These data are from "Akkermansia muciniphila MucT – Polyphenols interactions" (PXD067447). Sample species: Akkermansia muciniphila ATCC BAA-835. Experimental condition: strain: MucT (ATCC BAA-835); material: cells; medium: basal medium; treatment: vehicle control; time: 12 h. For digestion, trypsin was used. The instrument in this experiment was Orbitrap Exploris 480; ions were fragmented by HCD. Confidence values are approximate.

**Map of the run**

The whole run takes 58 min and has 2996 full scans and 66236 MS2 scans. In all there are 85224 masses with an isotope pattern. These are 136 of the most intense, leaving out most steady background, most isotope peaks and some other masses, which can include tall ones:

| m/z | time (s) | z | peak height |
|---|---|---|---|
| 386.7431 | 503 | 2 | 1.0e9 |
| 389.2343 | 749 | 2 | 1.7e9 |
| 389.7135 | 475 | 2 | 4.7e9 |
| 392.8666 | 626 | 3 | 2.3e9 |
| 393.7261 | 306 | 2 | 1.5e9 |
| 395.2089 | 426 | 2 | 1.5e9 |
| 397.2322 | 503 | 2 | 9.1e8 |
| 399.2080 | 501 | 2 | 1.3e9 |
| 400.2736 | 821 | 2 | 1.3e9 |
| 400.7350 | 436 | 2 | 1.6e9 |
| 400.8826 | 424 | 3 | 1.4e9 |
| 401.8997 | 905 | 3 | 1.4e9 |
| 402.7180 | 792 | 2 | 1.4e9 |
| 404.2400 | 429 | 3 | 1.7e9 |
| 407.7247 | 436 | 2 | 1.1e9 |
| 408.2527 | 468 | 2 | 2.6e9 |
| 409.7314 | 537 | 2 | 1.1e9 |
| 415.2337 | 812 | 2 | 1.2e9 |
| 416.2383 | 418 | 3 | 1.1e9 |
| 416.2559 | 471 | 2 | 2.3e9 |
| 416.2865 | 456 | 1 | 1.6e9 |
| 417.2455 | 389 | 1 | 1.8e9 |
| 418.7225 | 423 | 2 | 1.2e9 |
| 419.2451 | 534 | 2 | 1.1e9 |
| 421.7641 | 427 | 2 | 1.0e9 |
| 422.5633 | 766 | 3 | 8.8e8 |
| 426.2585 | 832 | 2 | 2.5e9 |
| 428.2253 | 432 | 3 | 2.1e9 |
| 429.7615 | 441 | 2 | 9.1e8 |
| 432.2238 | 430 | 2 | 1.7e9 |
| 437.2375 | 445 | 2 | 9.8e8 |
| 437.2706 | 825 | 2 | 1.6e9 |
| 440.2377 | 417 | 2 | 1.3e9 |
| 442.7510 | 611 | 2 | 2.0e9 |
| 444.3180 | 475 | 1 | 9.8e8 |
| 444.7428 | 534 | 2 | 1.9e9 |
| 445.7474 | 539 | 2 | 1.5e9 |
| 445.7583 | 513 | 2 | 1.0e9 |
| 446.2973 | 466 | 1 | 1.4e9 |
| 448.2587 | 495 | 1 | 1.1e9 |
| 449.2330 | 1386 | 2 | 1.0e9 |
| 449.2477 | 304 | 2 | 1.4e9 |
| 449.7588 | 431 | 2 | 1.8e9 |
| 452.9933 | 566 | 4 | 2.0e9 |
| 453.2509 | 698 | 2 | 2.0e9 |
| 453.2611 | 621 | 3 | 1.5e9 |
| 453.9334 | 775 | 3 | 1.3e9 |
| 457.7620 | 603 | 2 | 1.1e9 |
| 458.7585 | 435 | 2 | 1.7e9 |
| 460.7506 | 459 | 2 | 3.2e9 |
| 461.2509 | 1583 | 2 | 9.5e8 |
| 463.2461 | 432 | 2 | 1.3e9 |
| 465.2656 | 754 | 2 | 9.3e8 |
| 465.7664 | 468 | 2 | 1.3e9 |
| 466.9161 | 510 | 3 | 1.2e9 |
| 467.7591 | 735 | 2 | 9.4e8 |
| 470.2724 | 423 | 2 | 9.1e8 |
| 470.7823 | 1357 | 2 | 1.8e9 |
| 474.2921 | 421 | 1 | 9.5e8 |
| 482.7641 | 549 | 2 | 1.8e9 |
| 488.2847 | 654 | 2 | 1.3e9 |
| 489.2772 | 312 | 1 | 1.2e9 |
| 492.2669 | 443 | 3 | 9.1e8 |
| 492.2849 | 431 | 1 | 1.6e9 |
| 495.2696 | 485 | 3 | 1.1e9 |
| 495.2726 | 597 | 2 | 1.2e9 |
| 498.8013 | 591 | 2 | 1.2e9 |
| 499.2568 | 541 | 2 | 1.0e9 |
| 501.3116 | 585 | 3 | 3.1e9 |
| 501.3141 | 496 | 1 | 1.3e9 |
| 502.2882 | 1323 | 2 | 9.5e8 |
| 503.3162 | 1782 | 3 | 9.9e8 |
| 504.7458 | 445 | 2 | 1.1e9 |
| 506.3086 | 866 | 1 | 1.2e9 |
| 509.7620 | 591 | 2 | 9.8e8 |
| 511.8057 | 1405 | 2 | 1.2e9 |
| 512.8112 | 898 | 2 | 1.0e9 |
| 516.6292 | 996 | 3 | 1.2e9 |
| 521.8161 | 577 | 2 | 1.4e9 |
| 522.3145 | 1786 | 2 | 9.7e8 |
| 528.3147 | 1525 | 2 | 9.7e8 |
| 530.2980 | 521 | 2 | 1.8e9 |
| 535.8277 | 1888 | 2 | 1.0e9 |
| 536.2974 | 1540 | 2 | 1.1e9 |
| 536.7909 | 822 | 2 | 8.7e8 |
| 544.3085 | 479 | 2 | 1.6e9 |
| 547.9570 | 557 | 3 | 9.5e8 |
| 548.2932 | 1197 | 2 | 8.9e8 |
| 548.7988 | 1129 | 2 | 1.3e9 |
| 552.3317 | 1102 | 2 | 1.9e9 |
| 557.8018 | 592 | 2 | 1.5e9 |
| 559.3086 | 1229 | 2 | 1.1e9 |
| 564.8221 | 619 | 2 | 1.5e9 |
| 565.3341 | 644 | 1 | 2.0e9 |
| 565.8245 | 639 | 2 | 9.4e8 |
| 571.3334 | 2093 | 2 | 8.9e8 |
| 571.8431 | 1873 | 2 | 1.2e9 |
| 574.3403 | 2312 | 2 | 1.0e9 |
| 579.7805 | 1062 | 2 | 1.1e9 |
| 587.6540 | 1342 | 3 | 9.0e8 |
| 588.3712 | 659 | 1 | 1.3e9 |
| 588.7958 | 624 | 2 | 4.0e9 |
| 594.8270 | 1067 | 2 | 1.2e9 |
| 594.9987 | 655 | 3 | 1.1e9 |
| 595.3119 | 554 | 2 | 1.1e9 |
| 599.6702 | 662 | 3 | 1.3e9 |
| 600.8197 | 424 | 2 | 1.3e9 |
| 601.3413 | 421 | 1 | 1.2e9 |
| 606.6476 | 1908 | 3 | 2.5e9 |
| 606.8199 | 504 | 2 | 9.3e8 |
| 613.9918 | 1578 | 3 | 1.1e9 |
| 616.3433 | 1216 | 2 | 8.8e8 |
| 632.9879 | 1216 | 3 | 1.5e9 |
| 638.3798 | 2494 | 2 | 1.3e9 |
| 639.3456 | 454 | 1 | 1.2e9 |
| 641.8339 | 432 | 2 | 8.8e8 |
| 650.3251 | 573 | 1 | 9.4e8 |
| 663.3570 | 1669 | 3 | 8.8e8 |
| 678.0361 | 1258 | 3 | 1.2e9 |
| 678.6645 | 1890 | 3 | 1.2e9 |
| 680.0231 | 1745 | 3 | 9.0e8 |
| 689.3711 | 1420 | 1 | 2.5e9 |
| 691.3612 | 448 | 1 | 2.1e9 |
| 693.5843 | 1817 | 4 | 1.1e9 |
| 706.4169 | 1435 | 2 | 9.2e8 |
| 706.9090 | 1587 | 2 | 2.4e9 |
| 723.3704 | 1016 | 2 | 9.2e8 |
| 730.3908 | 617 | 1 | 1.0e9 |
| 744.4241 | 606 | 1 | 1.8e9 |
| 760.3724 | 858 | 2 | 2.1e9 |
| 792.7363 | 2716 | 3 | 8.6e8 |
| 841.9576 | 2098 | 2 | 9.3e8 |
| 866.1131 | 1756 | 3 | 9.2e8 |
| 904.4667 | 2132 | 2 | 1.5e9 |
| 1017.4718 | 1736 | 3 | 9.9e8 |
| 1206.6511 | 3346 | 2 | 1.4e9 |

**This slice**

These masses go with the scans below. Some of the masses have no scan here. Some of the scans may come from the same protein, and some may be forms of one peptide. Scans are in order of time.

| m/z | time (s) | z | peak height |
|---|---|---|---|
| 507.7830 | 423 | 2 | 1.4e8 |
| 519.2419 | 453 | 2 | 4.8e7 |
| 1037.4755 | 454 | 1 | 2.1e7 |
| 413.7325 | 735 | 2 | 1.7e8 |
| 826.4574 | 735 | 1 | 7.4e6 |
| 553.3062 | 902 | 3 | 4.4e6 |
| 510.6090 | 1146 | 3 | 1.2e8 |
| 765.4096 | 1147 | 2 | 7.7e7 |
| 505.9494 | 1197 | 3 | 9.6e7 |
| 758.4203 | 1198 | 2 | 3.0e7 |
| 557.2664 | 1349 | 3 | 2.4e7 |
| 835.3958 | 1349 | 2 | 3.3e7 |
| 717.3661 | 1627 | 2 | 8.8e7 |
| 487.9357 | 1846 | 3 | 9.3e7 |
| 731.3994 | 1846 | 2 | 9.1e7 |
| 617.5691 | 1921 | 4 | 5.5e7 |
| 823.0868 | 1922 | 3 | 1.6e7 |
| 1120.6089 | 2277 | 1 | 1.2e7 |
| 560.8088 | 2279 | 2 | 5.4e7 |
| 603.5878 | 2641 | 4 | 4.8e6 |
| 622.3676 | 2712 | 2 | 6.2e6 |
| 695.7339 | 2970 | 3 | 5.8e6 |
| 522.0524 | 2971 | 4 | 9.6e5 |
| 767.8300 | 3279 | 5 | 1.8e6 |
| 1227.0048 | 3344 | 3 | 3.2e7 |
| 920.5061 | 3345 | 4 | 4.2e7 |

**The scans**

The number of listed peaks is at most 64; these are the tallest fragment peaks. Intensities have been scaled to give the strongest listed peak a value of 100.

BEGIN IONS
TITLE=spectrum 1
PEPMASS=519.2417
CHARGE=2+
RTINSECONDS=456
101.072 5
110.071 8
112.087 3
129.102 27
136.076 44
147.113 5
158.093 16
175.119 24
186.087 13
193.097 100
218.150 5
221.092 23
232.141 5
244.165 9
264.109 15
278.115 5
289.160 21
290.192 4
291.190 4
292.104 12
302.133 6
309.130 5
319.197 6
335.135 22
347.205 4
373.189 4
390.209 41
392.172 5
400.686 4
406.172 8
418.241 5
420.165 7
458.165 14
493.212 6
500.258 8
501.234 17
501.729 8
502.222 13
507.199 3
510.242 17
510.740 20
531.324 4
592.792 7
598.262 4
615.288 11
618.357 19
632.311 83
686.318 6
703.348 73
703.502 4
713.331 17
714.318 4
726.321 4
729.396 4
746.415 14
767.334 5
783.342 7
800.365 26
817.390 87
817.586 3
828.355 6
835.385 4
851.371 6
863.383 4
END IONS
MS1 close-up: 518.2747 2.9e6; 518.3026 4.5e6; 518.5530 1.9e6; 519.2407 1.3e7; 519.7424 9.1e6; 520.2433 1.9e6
Fragment matches:
| m/z | ion |
|---|---|
| 101.072 | imm Q |
| 112.087 | imm R-NH3 |
| 136.076 | imm Y |
| 158.093 | y1-NH3 |
| 175.119 | y1 |
| 186.087 | int. NA |
| 193.097 | a2 |
| 221.092 | b2 |
| 232.141 | y2 |
| 278.115 | int. YN |
| 289.160 | y3 |
| 335.135 | b3 |
| 390.209 | y4 |
| 400.686 | y8-NH3²⁺ |
| 406.172 | b4 |
| 500.258 | y5-H2O |
| 615.288 | y6-NH3 |
| 632.311 | y6 |
| 686.318 | y7-NH3 |
| 703.348 | y7 |
| 800.365 | y8-NH3 |
| 817.390 | y8 |
Top hit: GYNANQTGGR (high, 99%)

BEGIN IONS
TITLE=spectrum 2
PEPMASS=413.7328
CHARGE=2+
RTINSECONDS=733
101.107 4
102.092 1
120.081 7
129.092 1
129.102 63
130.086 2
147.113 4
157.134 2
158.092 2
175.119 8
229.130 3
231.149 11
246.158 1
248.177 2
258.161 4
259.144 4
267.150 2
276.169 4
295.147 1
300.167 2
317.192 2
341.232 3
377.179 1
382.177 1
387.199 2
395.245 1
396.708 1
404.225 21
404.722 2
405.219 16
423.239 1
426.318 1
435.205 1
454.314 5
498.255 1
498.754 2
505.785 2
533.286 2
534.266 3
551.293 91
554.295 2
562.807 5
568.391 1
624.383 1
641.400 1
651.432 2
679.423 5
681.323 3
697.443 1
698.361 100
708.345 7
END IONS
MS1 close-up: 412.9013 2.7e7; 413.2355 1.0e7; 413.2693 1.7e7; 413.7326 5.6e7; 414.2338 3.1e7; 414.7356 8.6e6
Fragment matches:
| m/z | ion |
|---|---|
| 101.107 | a1 |
| 120.081 | imm F |
| 158.092 | y1-NH3 |
| 175.119 | y1 |
| 229.130 | y2-NH3 |
| 246.158 | y2 |
| 248.177 | a2 |
| 258.161 | b2-H2O |
| 259.144 | b2-NH3 |
| 276.169 | b2 |
| 300.167 | y3-NH3 |
| 317.192 | y3 |
| 377.179 | int. FSAA |
| 382.177 | int. FFS |
| 387.199 | y4-NH3 |
| 395.245 | a3 |
| 404.225 | y4 |
| 404.722 | prec-H2O²⁺ |
| 405.219 | prec-NH3²⁺ |
| 423.239 | b3 |
| 533.286 | y5-H2O |
| 534.266 | y5-NH3 |
| 551.293 | y5 |
| 698.361 | y6 |
Top hit: KFFSAAR (high, 99%)

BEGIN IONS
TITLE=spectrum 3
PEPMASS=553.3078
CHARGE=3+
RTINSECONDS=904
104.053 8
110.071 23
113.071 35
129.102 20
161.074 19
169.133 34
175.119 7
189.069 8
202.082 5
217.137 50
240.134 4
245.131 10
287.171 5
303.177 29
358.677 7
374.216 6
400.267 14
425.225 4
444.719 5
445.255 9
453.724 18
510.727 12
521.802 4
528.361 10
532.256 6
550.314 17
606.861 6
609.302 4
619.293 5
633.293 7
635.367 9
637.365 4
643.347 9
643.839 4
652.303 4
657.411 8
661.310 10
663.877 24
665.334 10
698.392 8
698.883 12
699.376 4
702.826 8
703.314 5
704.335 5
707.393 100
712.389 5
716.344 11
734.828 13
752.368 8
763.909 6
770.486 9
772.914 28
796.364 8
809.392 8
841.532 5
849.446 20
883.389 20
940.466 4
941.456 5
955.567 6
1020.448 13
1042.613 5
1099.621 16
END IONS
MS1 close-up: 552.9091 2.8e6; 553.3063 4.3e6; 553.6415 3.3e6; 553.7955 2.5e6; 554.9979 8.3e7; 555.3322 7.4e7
Fragment matches:
| m/z | ion |
|---|---|
| 104.053 | imm M |
| 129.102 | y1-H2O |
| 202.082 | int. SN |
| 217.137 | a2 |
| 245.131 | b2 |
| 400.267 | y3 |
| 521.802 | y9²⁺ |
| 528.361 | y4 |
| 550.314 | y10²⁺ |
| 606.861 | y11²⁺ |
| 635.367 | y12²⁺ |
| 663.877 | y13²⁺ |
| 698.392 | y14-H2O²⁺ |
| 698.883 | y14-NH3²⁺ |
| 707.393 | y14²⁺ |
| 763.909 | y15-H2O²⁺ |
| 770.486 | y6 |
| 772.914 | y15²⁺ |
| 841.532 | y7 |
| 955.567 | y8 |
| 1099.621 | y10 |
Top hit: IMSGGLGSNALEKPRK (high, 99%)

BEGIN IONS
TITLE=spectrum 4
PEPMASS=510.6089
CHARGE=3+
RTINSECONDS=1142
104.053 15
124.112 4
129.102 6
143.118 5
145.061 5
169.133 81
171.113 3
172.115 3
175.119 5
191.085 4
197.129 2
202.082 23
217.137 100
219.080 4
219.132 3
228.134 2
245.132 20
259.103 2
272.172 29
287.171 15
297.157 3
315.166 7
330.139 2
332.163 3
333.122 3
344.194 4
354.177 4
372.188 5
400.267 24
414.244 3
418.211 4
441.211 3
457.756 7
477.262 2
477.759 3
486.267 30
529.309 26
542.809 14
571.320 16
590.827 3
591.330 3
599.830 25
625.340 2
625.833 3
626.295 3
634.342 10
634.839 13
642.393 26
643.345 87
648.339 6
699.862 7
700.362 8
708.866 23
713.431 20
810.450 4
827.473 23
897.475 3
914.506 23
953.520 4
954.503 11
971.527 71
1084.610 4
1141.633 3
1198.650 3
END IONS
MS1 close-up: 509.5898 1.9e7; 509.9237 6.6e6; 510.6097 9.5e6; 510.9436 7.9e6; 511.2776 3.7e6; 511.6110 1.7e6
Against scan 3, this peptide measures about 128.10 Da lighter. The peaks in common include scan 3's b2. Moved by the same mass: scan 3's y3 to 272.172 (y2 here), y4 to 400.267 (y3 here), y6 to 642.393 (y5 here), y7 to 713.431 (y6 here), y8 to 827.473 (y7 here).
Fragment matches:
| m/z | ion |
|---|---|
| 104.053 | imm M |
| 143.118 | int. GL-CO |
| 145.061 | int. SG |
| 171.113 | int. GL |
| 175.119 | y1 |
| 191.085 | int. MS-CO |
| 202.082 | int. SN |
| 217.137 | a2 |
| 219.080 | int. MS |
| 228.134 | int. GGL |
| 245.132 | b2 |
| 259.103 | int. GSN |
| 272.172 | y2 |
| 315.166 | int. SGGL |
| 330.139 | int. GSNA |
| 332.163 | b3 |
| 333.122 | int. MSGG |
| 372.188 | int. LGSN |
| 400.267 | y3 |
| 414.244 | y7²⁺ |
| 457.756 | y8²⁺ |
| 477.262 | y9-H2O²⁺ |
| 477.759 | y9-NH3²⁺ |
| 486.267 | y9²⁺ |
| 529.309 | y4 |
| 542.809 | y10²⁺ |
| 571.320 | y11²⁺ |
| 590.827 | y12-H2O²⁺ |
| 591.330 | y12-H2O²⁺ M+1 |
| 599.830 | y12²⁺ |
| 634.342 | y13-H2O²⁺ |
| 634.839 | y13-NH3²⁺ |
| 642.393 | y5 |
| 643.345 | y13²⁺ |
| 699.862 | y14-H2O²⁺ |
| 700.362 | y14-H2O²⁺ M+1 |
| 708.866 | y14²⁺ |
| 713.431 | y6 |
| 810.450 | y7-NH3 |
| 827.473 | y7 |
| 897.475 | y8-NH3 |
| 914.506 | y8 |
| 953.520 | y9-H2O |
| 954.503 | y9-NH3 |
| 971.527 | y9 |
| 1084.610 | y10 |
| 1141.633 | y11 |
| 1198.650 | y12 |
Top hit: IMSGGLGSNALEKPR (high, 99%)

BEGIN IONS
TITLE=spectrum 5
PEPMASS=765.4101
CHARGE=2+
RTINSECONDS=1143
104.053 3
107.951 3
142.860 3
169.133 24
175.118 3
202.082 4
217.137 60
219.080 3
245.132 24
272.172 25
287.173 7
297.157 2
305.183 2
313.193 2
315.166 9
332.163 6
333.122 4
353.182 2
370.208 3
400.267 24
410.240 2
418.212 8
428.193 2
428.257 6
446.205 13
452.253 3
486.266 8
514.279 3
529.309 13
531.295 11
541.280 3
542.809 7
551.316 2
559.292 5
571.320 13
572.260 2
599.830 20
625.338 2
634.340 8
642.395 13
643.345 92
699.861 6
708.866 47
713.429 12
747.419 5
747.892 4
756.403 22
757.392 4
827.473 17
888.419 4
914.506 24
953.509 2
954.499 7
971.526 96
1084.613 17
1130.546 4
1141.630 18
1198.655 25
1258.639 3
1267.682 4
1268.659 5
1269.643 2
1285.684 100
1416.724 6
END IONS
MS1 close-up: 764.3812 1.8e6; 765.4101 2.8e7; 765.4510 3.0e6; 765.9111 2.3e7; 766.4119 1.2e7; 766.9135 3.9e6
Same neutral mass as scan 4, at another charge and at about the same time. The peaks in common include scan 4's y10, y10²⁺, y11, y11²⁺, y12, y12²⁺, y13²⁺ and y14²⁺.
Fragment matches:
| m/z | ion |
|---|---|
| 104.053 | imm M |
| 175.118 | y1 |
| 202.082 | int. SN |
| 217.137 | a2 |
| 219.080 | int. MS |
| 245.132 | b2 |
| 272.172 | y2 |
| 315.166 | int. SGGL |
| 332.163 | b3 |
| 333.122 | int. MSGG |
| 400.267 | y3 |
| 418.212 | a5 |
| 428.193 | b5-H2O |
| 446.205 | b5 |
| 486.266 | y9²⁺ |
| 529.309 | y4 |
| 531.295 | a6 |
| 541.280 | b6-H2O |
| 542.809 | y10²⁺ |
| 559.292 | b6 |
| 571.320 | y11²⁺ |
| 599.830 | y12²⁺ |
| 634.340 | y13-H2O²⁺ |
| 642.395 | y5 |
| 643.345 | y13²⁺ |
| 699.861 | y14-H2O²⁺ |
| 708.866 | y14²⁺ |
| 713.429 | y6 |
| 756.403 | prec-H2O²⁺ |
| 827.473 | y7 |
| 888.419 | b10 |
| 914.506 | y8 |
| 953.509 | y9-H2O |
| 954.499 | y9-NH3 |
| 971.526 | y9 |
| 1084.613 | y10 |
| 1130.546 | b12 |
| 1141.630 | y11 |
| 1198.655 | y12 |
| 1258.639 | b13 |
| 1267.682 | y13-H2O |
| 1268.659 | y13-NH3 |
| 1285.684 | y13 |
| 1416.724 | y14 |
Top hit: IMSGGLGSNALEKPR (high, 99%)

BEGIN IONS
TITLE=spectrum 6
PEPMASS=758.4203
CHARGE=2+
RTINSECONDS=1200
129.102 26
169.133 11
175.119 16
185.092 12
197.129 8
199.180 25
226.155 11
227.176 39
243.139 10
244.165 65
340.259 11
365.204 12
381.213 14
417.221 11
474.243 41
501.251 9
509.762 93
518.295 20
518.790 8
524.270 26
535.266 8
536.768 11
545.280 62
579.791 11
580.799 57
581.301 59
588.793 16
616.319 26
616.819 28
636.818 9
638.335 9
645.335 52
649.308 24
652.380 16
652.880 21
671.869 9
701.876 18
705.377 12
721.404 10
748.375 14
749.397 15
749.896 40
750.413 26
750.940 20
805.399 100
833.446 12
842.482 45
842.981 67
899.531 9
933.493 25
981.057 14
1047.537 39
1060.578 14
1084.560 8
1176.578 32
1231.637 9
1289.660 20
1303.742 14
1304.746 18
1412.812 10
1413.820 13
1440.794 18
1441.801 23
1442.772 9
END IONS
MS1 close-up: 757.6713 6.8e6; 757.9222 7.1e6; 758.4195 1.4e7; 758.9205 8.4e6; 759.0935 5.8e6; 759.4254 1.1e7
Fragment matches:
| m/z | ion |
|---|---|
| 175.119 | y1 |
| 199.180 | a2 |
| 227.176 | b2 |
| 340.259 | b3 |
| 524.270 | y10²⁺ |
| 535.266 | y5 |
| 579.791 | y11-H2O²⁺ |
| 588.793 | y11²⁺ |
| 636.818 | y12-NH3²⁺ |
| 645.335 | y12²⁺ |
| 649.308 | y6 |
| 701.876 | y13²⁺ |
| 748.375 | y7 |
| 805.399 | y8 |
| 933.493 | y9 |
| 1047.537 | y10 |
| 1176.578 | y11 |
| 1289.660 | y12 |
Top hit: LLLENKGVNSAAMR (high, 99%)

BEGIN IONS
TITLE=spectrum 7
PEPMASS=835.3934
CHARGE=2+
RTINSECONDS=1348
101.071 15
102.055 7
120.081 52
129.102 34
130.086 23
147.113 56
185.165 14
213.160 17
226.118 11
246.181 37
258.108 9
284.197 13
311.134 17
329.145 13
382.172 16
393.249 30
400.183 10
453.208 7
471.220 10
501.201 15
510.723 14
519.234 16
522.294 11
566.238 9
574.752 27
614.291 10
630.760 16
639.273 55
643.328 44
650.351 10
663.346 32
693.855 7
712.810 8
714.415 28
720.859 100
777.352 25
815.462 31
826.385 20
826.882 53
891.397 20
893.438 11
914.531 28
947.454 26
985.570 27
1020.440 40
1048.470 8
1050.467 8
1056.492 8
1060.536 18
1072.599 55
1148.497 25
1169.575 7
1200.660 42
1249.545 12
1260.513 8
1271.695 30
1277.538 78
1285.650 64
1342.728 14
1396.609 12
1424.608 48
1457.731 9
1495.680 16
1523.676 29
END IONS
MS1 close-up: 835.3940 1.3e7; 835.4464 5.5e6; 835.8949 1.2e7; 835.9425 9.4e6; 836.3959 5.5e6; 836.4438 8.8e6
Fragment matches:
| m/z | ion |
|---|---|
| 101.071 | imm Q |
| 102.055 | imm E |
| 120.081 | imm F |
| 129.102 | y1-H2O |
| 130.086 | y1-NH3 |
| 147.113 | y1 |
| 246.181 | y2 |
| 258.108 | int. EQ |
| 393.249 | y3 |
| 501.201 | b4 |
| 510.723 | b8²⁺ |
| 522.294 | y4 |
| 566.238 | b9-NH3²⁺ |
| 574.752 | b9²⁺ |
| 614.291 | b5 |
| 630.760 | b10-NH3²⁺ |
| 639.273 | b10²⁺ |
| 650.351 | y5 |
| 663.346 | y10²⁺ |
| 712.810 | b11²⁺ |
| 720.859 | y11²⁺ |
| 777.352 | b6 |
| 826.385 | prec-H2O²⁺ |
| 826.882 | prec-NH3²⁺ |
| 891.397 | b7 |
| 893.438 | y7 |
| 1020.440 | b8 |
| 1056.492 | y8 |
| 1148.497 | b9 |
| 1169.575 | y9 |
| 1249.545 | a10 |
| 1260.513 | b10-NH3 |
| 1277.538 | b10 |
| 1396.609 | a11 |
| 1424.608 | b11 |
| 1495.680 | a12 |
| 1523.676 | b12 |
Top hit: NDDRLYNEQEFVK (high, 99%)
Likely co-fragmented peptide: EAQAAQSAVTPVLETR/2 at m/z 835.94, with b3 329.145, b4 400.183, b5 471.220, y6 714.415, y7 815.462, y8 914.531, y9 985.570, y10 1072.599, y11 1200.660, y12 1271.695, y13 1342.728

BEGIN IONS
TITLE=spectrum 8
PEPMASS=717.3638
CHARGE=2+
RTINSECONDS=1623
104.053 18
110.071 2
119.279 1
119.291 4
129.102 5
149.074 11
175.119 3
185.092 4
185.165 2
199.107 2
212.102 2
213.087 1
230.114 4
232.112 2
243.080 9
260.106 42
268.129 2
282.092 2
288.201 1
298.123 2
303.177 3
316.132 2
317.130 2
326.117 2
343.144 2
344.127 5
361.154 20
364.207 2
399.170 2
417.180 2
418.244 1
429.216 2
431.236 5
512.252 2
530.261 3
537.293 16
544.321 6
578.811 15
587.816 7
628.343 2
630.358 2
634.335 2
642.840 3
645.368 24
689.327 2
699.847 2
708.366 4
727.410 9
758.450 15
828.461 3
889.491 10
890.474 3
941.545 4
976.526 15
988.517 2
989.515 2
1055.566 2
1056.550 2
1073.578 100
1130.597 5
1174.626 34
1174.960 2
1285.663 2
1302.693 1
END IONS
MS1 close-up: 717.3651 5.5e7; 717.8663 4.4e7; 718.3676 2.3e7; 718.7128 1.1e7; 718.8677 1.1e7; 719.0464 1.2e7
Fragment matches: no ion series assigned
Top hit: unknown

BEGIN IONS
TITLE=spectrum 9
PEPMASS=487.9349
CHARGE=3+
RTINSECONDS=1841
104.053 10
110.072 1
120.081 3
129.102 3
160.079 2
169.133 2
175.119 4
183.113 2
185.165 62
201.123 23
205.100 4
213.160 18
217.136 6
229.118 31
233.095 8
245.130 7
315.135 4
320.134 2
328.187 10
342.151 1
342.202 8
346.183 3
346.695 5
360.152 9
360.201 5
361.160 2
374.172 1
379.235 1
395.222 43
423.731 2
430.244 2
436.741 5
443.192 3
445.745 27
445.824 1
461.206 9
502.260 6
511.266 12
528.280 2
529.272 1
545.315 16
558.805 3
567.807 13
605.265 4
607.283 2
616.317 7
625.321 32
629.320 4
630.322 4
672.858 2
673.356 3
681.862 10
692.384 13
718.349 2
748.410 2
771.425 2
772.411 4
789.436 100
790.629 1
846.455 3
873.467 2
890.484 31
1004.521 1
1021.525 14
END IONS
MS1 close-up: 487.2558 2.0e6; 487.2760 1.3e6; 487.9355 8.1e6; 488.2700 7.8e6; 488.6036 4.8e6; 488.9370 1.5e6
Fragment matches:
| m/z | ion |
|---|---|
| 104.053 | imm M |
| 120.081 | imm F |
| 175.119 | y1 |
| 185.165 | a2 |
| 201.123 | int. LD-CO |
| 205.100 | int. MT-CO |
| 213.160 | b2 |
| 217.136 | int. LM-CO |
| 229.118 | int. LD |
| 233.095 | int. MT |
| 245.130 | int. LM |
| 328.187 | b3 |
| 342.202 | int. LDL |
| 346.695 | y6²⁺ |
| 360.201 | y3 |
| 395.222 | y7²⁺ |
| 430.244 | int. PFGK |
| 436.741 | y8-H2O²⁺ |
| 445.745 | y8²⁺ |
| 461.206 | int. DLMT |
| 502.260 | y9-H2O²⁺ |
| 511.266 | y9²⁺ |
| 545.315 | y5 |
| 558.805 | y10-H2O²⁺ |
| 567.807 | y10²⁺ |
| 616.317 | y11-H2O²⁺ |
| 625.321 | y11²⁺ |
| 672.858 | y12-H2O²⁺ |
| 673.356 | b6 |
| 681.862 | y12²⁺ |
| 692.384 | y6 |
| 772.411 | y7-NH3 |
| 789.436 | y7 |
| 890.484 | y8 |
| 1021.525 | y9 |
Top hit: VLDLMTPFGKGQR (high, 99%)

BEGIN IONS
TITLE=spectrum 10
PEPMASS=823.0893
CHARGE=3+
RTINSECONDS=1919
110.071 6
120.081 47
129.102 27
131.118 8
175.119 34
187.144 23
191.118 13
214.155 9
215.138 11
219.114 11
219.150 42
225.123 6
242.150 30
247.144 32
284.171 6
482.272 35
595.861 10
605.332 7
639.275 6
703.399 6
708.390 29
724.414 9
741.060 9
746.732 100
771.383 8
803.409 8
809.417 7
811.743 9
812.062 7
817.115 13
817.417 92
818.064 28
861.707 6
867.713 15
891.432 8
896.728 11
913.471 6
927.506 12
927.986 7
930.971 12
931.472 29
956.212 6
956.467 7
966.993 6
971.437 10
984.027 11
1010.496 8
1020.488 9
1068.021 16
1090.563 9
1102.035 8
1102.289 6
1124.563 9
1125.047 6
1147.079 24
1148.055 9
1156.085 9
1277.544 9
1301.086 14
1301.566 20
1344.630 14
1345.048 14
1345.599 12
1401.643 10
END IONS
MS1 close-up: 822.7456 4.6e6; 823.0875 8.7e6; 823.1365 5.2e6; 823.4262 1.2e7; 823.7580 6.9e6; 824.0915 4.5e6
Fragment matches:
| m/z | ion |
|---|---|
| 120.081 | imm F |
| 175.119 | y1 |
| 595.861 | y9²⁺ |
| 639.275 | b10²⁺ |
| 703.399 | y5 |
| 708.390 | y16³⁺ |
| 724.414 | y11²⁺ |
| 746.732 | y17³⁺ |
| 817.417 | prec-NH3³⁺ |
| 927.506 | y14²⁺ |
| 984.027 | y15²⁺ |
| 1147.079 | b18²⁺ |
| 1277.544 | b10 |
Top hit: NDDRLYNEQEFVKIMQLRR (fairly high, 90%)

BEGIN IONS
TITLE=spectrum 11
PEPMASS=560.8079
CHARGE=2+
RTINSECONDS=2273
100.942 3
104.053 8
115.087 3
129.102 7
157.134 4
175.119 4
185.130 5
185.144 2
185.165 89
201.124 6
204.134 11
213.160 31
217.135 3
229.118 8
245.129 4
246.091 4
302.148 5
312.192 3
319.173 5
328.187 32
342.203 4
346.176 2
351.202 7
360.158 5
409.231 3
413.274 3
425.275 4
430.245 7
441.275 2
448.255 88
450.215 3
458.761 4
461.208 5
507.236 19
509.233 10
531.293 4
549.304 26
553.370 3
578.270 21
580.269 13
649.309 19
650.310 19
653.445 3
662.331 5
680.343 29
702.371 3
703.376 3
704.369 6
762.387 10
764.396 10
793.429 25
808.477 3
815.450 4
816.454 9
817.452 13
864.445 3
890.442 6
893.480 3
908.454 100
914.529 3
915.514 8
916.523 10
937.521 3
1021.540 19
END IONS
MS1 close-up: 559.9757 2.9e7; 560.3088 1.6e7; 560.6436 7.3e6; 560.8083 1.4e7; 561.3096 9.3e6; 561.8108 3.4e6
Compared with scan 9, the neutral mass is about 341.18 Da lighter. Recurring here: that scan's b2 and b3. Shifted by that mass: scan 9's y5 to 204.134 (y2 here), y6 to 351.202 (y3 here), y7 to 448.255 (y4 here), y8 to 549.304 (y5 here), y9 to 680.343 (y6 here).
Fragment matches:
| m/z | ion |
|---|---|
| 104.053 | imm M |
| 129.102 | y1-H2O |
| 185.165 | a2 |
| 201.124 | int. LD-CO |
| 204.134 | y2 |
| 213.160 | b2 |
| 217.135 | int. LM-CO |
| 229.118 | int. LD |
| 245.129 | int. LM |
| 302.148 | int. PFG |
| 328.187 | b3 |
| 342.203 | int. LDL |
| 346.176 | int. TPF |
| 351.202 | y3 |
| 360.158 | int. DLM |
| 413.274 | a4 |
| 430.245 | y4-H2O |
| 441.275 | b4 |
| 448.255 | y4 |
| 461.208 | int. DLMT |
| 531.293 | y5-H2O |
| 549.304 | y5 |
| 662.331 | y6-H2O |
| 680.343 | y6 |
| 793.429 | y7 |
| 890.442 | y8-H2O |
| 908.454 | y8 |
| 1021.540 | y9 |
Top hit: VLDLMTPFGK (high, 99%)

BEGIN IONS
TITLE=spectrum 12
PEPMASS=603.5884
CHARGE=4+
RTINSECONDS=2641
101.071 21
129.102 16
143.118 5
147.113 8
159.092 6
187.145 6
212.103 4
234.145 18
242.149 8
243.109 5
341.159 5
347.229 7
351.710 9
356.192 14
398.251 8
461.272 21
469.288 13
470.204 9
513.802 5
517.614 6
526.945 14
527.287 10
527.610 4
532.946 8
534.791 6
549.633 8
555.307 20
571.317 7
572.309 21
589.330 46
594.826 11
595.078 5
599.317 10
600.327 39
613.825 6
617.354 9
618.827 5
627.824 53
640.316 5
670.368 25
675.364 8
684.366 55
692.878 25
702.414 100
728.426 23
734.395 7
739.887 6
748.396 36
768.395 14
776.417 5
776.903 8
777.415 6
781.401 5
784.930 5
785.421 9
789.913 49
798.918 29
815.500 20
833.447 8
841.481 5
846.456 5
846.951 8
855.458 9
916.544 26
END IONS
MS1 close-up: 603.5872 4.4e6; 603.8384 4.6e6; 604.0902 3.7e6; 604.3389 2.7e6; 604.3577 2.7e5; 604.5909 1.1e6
Fragment matches:
| m/z | ion |
|---|---|
| 101.071 | imm Q |
| 129.102 | y1-H2O |
| 147.113 | y1 |
| 159.092 | imm W |
| 234.145 | y2 |
| 242.149 | int. QL |
| 243.109 | int. QN |
| 341.159 | int. PGW |
| 347.229 | y3 |
| 351.710 | y6²⁺ |
| 356.192 | int. LQN |
| 398.251 | b3 |
| 461.272 | y4 |
| 469.288 | b4 |
| 470.204 | int. PGWE |
| 513.802 | y9-H2O²⁺ |
| 532.946 | b14³⁺ |
| 534.791 | b9²⁺ |
| 571.317 | y5-H2O |
| 572.309 | y5-NH3 |
| 589.330 | y5 |
| 599.317 | b10²⁺ |
| 600.327 | b5 |
| 627.824 | b11²⁺ |
| 675.364 | b12-H2O²⁺ |
| 684.366 | b12²⁺ |
| 702.414 | y6 |
| 728.426 | b6 |
| 739.887 | b13-NH3²⁺ |
| 748.396 | b13²⁺ |
| 784.930 | y14-H2O²⁺ |
| 785.421 | y14-NH3²⁺ |
| 789.913 | b14-H2O²⁺ |
| 798.918 | b14²⁺ |
| 815.500 | y7 |
| 833.447 | y15-H2O²⁺ |
| 846.456 | b15-H2O²⁺ |
| 846.951 | b15-NH3²⁺ |
| 855.458 | b15²⁺ |
| 916.544 | y8 |
Top hit: RQLAMKPGWEGLQTLLQNISK (high, 99%)

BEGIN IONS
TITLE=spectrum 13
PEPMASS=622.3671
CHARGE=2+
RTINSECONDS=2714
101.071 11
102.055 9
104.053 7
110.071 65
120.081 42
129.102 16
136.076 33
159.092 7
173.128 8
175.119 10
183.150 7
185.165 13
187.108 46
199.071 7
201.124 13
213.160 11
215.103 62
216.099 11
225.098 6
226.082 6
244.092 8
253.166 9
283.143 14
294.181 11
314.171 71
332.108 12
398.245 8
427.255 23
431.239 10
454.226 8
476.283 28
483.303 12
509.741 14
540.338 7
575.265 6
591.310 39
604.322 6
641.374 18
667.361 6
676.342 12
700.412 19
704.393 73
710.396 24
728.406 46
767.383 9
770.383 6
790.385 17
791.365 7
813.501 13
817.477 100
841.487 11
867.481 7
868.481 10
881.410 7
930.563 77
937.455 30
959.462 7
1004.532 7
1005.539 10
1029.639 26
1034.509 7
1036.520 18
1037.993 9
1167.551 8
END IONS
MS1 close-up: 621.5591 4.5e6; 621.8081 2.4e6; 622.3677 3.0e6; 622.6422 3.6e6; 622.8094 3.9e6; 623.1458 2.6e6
Fragment matches:
| m/z | ion |
|---|---|
| 173.128 | int. SL-CO |
| 175.119 | y1 |
| 185.165 | int. VI-CO |
| 187.108 | a2 |
| 201.124 | int. SL |
| 213.160 | int. VI |
| 215.103 | b2 |
| 314.171 | b3 |
| 427.255 | b4 |
| 476.283 | y4 |
| 540.338 | b5 |
| 591.310 | y5 |
| 704.393 | y6 |
| 817.477 | y7 |
| 930.563 | y8 |
| 1029.639 | y9 |
Top hit: DVVILLDSLTR (high, 99%)

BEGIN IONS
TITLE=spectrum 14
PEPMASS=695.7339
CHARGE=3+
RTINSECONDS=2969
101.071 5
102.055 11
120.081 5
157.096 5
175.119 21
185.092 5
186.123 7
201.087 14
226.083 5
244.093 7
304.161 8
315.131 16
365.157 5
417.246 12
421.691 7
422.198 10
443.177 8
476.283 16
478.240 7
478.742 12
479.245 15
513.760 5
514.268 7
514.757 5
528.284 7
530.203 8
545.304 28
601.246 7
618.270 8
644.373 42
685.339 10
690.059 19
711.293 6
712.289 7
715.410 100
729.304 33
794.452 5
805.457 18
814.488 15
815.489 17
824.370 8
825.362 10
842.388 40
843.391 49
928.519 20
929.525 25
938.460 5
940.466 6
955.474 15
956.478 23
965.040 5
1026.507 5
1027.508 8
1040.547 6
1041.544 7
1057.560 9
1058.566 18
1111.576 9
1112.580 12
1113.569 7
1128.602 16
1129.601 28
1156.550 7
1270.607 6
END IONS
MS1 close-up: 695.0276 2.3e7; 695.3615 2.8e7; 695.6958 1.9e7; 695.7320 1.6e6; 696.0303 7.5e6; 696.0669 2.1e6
Fragment matches:
| m/z | ion |
|---|---|
| 102.055 | imm E |
| 175.119 | y1 |
| 186.123 | y3-H2O²⁺ |
| 476.283 | y4 |
| 479.245 | b8²⁺ |
| 690.059 | prec-NH3³⁺ |
| 794.452 | y14²⁺ |
| 805.457 | b14²⁺ |
| 940.466 | b8-NH3 |
| 965.040 | y17²⁺ |
Top hit: RLVEMGRDVVILLDSLTR (fairly high, 90%)
Likely co-fragmented peptide: SPETDAQLIAENVAVQLER/3 at m/z 695.03, with b2 185.092, y2 304.161, y3 417.246, y4 545.304, b6 601.246, y5 644.373, y6 715.410, b7 729.304, b8 842.388, y8 928.519, b9 955.474, b10 1026.507, y9 1057.560, y10 1128.602

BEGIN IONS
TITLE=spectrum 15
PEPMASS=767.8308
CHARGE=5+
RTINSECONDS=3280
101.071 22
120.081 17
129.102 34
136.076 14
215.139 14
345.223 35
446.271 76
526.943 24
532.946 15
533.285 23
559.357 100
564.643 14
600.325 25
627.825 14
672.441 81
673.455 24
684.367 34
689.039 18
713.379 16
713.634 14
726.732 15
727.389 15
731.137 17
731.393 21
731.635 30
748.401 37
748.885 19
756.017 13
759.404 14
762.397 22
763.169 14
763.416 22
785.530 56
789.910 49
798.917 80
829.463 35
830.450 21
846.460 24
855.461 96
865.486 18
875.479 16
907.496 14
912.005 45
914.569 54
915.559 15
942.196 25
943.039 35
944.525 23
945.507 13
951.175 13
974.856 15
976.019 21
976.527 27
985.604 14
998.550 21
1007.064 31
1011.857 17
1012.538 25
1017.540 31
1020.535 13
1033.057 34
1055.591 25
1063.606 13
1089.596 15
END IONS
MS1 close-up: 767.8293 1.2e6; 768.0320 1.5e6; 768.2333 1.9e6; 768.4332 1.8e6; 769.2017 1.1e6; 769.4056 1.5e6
Against scan 12, this peptide measures about 1423.79 Da heavier. Shared peaks include that scan's b5, b11²⁺, b12²⁺, b13²⁺, b14²⁺, b14³⁺ and b15²⁺. Moved by the same mass, divided by the ion's charge: scan 12's y6²⁺ to 1063.606 (y19²⁺ here).
Fragment matches:
| m/z | ion |
|---|---|
| 101.071 | imm Q |
| 215.139 | int. TL |
| 345.223 | y3 |
| 446.271 | y4 |
| 532.946 | b14³⁺ |
| 533.285 | b14³⁺ M+1 |
| 559.357 | y5 |
| 600.325 | b5 |
| 627.825 | b11²⁺ |
| 672.441 | y6 |
| 684.367 | b12²⁺ |
| 689.039 | b18³⁺ |
| 713.379 | y13-NH3²⁺ |
| 726.732 | b19³⁺ |
| 748.401 | b13²⁺ |
| 785.530 | y7 |
| 789.910 | b14-H2O²⁺ |
| 798.917 | b14²⁺ |
| 829.463 | y15²⁺ |
| 846.460 | b15-H2O²⁺ |
| 855.461 | b15²⁺ |
| 865.486 | b8-NH3 |
| 912.005 | b16²⁺ |
| 914.569 | y8 |
| 943.039 | y17²⁺ |
| 976.019 | b17²⁺ |
| 976.527 | b17²⁺ M+1 |
| 985.604 | y9 |
| 998.550 | y18-NH3²⁺ |
| 1007.064 | y18²⁺ |
| 1017.540 | b27³⁺ |
| 1033.057 | b18²⁺ |
| 1063.606 | y19²⁺ |
| 1089.596 | b19²⁺ |
Top hit: RQLAMKPGWEGLQTLLQNISKTQNNAELLLTGLR (high, 99%)

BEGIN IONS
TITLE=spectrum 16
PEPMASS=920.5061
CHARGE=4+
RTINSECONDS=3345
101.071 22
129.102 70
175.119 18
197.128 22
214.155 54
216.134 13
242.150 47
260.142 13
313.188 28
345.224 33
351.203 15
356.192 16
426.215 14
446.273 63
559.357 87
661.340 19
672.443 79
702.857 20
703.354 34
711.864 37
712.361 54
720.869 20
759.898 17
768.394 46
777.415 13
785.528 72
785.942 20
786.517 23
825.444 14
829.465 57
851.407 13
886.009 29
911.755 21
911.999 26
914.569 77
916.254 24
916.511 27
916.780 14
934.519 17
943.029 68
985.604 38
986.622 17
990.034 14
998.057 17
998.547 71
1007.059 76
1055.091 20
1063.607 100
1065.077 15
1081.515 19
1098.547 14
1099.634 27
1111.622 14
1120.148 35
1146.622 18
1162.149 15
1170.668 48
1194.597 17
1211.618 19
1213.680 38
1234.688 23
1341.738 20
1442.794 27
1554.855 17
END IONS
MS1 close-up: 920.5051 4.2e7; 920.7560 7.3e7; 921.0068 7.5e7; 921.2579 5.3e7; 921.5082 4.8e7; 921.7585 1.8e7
Against scan 15, this peptide measures about 156.12 Da lighter. Recurring here: that scan's y6, y7, y8, y9, y15²⁺, y17²⁺, y18²⁺ and y19²⁺. Shifted by that mass, divided by the ion's charge: that scan's b14²⁺ to 720.869 (b13²⁺ here), b15²⁺ to 777.415 (b14²⁺ here).
Fragment matches:
| m/z | ion |
|---|---|
| 101.071 | a1 |
| 175.119 | y1 |
| 214.155 | a2 |
| 216.134 | int. SK |
| 242.150 | b2 |
| 260.142 | int. MK |
| 313.188 | b3 |
| 345.224 | y3 |
| 356.192 | int. LQN |
| 426.215 | b4-H2O |
| 446.273 | y4 |
| 559.357 | y5 |
| 661.340 | b12-H2O²⁺ |
| 672.443 | y6 |
| 711.864 | b13-H2O²⁺ |
| 712.361 | b13-NH3²⁺ |
| 720.869 | b13²⁺ |
| 777.415 | b14²⁺ |
| 785.528 | y7 |
| 785.942 | y14²⁺ |
| 825.444 | b15-NH3²⁺ |
| 829.465 | y15²⁺ |
| 886.009 | y16²⁺ |
| 914.569 | y8 |
| 916.254 | prec-NH3⁴⁺ |
| 916.511 | prec-NH3⁴⁺ M+1 |
| 934.519 | y17-NH3²⁺ |
| 943.029 | y17²⁺ |
| 985.604 | y9 |
| 998.057 | y18-H2O²⁺ |
| 998.547 | y18-NH3²⁺ |
| 1007.059 | y18²⁺ |
| 1055.091 | y19-NH3²⁺ |
| 1063.607 | y19²⁺ |
| 1081.515 | b10-NH3 |
| 1098.547 | b10 |
| 1099.634 | y10 |
| 1111.622 | y20-NH3²⁺ |
| 1120.148 | y20²⁺ |
| 1146.622 | y31³⁺ |
| 1162.149 | y21-NH3²⁺ |
| 1170.668 | y21²⁺ |
| 1194.597 | b11-NH3 |
| 1211.618 | b11 |
| 1213.680 | y11 |
| 1234.688 | y22²⁺ |
| 1341.738 | y12 |
| 1442.794 | y13 |
Top hit: QLAMKPGWEGLQTLLQNISKTQNNAELLLTGLR (high, 99%)

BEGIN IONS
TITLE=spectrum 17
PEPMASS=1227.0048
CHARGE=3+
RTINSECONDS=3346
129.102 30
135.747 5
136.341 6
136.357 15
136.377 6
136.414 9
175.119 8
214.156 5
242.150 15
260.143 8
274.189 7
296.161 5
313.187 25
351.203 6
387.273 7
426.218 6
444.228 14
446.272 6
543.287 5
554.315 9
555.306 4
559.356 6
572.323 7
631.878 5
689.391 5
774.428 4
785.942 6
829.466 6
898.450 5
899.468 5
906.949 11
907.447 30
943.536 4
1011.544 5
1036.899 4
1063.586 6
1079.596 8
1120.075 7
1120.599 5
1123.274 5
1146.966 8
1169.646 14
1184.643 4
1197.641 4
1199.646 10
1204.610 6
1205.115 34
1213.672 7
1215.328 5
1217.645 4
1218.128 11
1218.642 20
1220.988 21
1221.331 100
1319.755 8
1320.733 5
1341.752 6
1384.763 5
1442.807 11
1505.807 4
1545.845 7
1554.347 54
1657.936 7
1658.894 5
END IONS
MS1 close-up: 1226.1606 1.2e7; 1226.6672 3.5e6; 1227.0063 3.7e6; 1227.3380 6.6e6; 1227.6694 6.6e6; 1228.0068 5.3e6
The same neutral mass as scan 16, in a different charge state and at about the same time. Shared peaks include that scan's y4, y5, y11, y12, y13, y14²⁺, y15²⁺ and y19²⁺.
Fragment matches:
| m/z | ion |
|---|---|
| 175.119 | y1 |
| 214.156 | a2 |
| 242.150 | b2 |
| 260.143 | int. MK |
| 296.161 | b3-NH3 |
| 313.187 | b3 |
| 426.218 | b4-H2O |
| 444.228 | b4 |
| 446.272 | y4 |
| 554.315 | b5-H2O |
| 559.356 | y5 |
| 572.323 | b5 |
| 785.942 | y14²⁺ |
| 829.466 | y15²⁺ |
| 1011.544 | b18²⁺ |
| 1063.586 | y19²⁺ |
| 1169.646 | b21²⁺ |
| 1213.672 | y11 |
| 1220.988 | prec-H2O³⁺ |
| 1221.331 | prec-NH3³⁺ |
| 1319.755 | y24²⁺ |
| 1341.752 | y12 |
| 1442.807 | y13 |
| 1505.807 | y27²⁺ |
| 1545.845 | y28-NH3²⁺ |
| 1554.347 | y28²⁺ |
| 1657.936 | y15 |
| 1658.894 | b30-H2O²⁺ |
Top hit: QLAMKPGWEGLQTLLQNISKTQNNAELLLTGLR (fairly high, 90%)

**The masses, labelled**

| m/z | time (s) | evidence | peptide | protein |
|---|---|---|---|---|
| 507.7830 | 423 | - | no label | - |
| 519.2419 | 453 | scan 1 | GYNANQTGGR | rho |
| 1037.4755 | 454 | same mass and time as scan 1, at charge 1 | GYNANQTGGR | rho |
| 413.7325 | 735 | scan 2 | KFFSAAR | rho |
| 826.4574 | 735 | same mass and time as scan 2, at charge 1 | KFFSAAR | rho |
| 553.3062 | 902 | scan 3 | IMSGGLGSNALEKPRK | rho |
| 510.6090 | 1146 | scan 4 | IMSGGLGSNALEKPR | rho |
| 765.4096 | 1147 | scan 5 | IMSGGLGSNALEKPR | rho |
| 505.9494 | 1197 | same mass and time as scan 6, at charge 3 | LLLENKGVNSAAMR | rho |
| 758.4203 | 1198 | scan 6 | LLLENKGVNSAAMR | rho |
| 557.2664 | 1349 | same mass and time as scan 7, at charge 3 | NDDRLYNEQEFVK | rho |
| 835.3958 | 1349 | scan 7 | NDDRLYNEQEFVK | rho |
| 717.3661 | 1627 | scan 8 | no label | - |
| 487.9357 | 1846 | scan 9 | VLDLMTPFGKGQR | rho |
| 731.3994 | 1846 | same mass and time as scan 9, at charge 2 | VLDLMTPFGKGQR | rho |
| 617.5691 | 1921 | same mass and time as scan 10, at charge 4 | NDDRLYNEQEFVKIMQLRR | rho |
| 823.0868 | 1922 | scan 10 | NDDRLYNEQEFVKIMQLRR | rho |
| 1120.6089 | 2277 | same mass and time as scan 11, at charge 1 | VLDLMTPFGK | rho |
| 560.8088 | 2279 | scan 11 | VLDLMTPFGK | rho |
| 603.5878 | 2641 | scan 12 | RQLAMKPGWEGLQTLLQNISK | rho |
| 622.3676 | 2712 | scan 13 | DVVILLDSLTR | rho |
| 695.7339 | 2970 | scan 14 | RLVEMGRDVVILLDSLTR | rho |
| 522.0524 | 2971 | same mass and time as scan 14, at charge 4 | RLVEMGRDVVILLDSLTR | rho |
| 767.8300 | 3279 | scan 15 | RQLAMKPGWEGLQTLLQNISKTQNNAELLLTGLR | rho |
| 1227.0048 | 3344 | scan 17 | QLAMKPGWEGLQTLLQNISKTQNNAELLLTGLR | rho |
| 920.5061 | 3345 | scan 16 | QLAMKPGWEGLQTLLQNISKTQNNAELLLTGLR | rho |

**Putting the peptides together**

- Scans 1, 2, 3, 4, 5, 6, 7, 9, 10, 11, 12, 13, 14, 15, 16 and 17: 14 peptides of Transcription termination factor Rho (rho, B2UR37). These scans cover residues 204-230, 309-326, 330-361 and 423-474 of its 474 residues.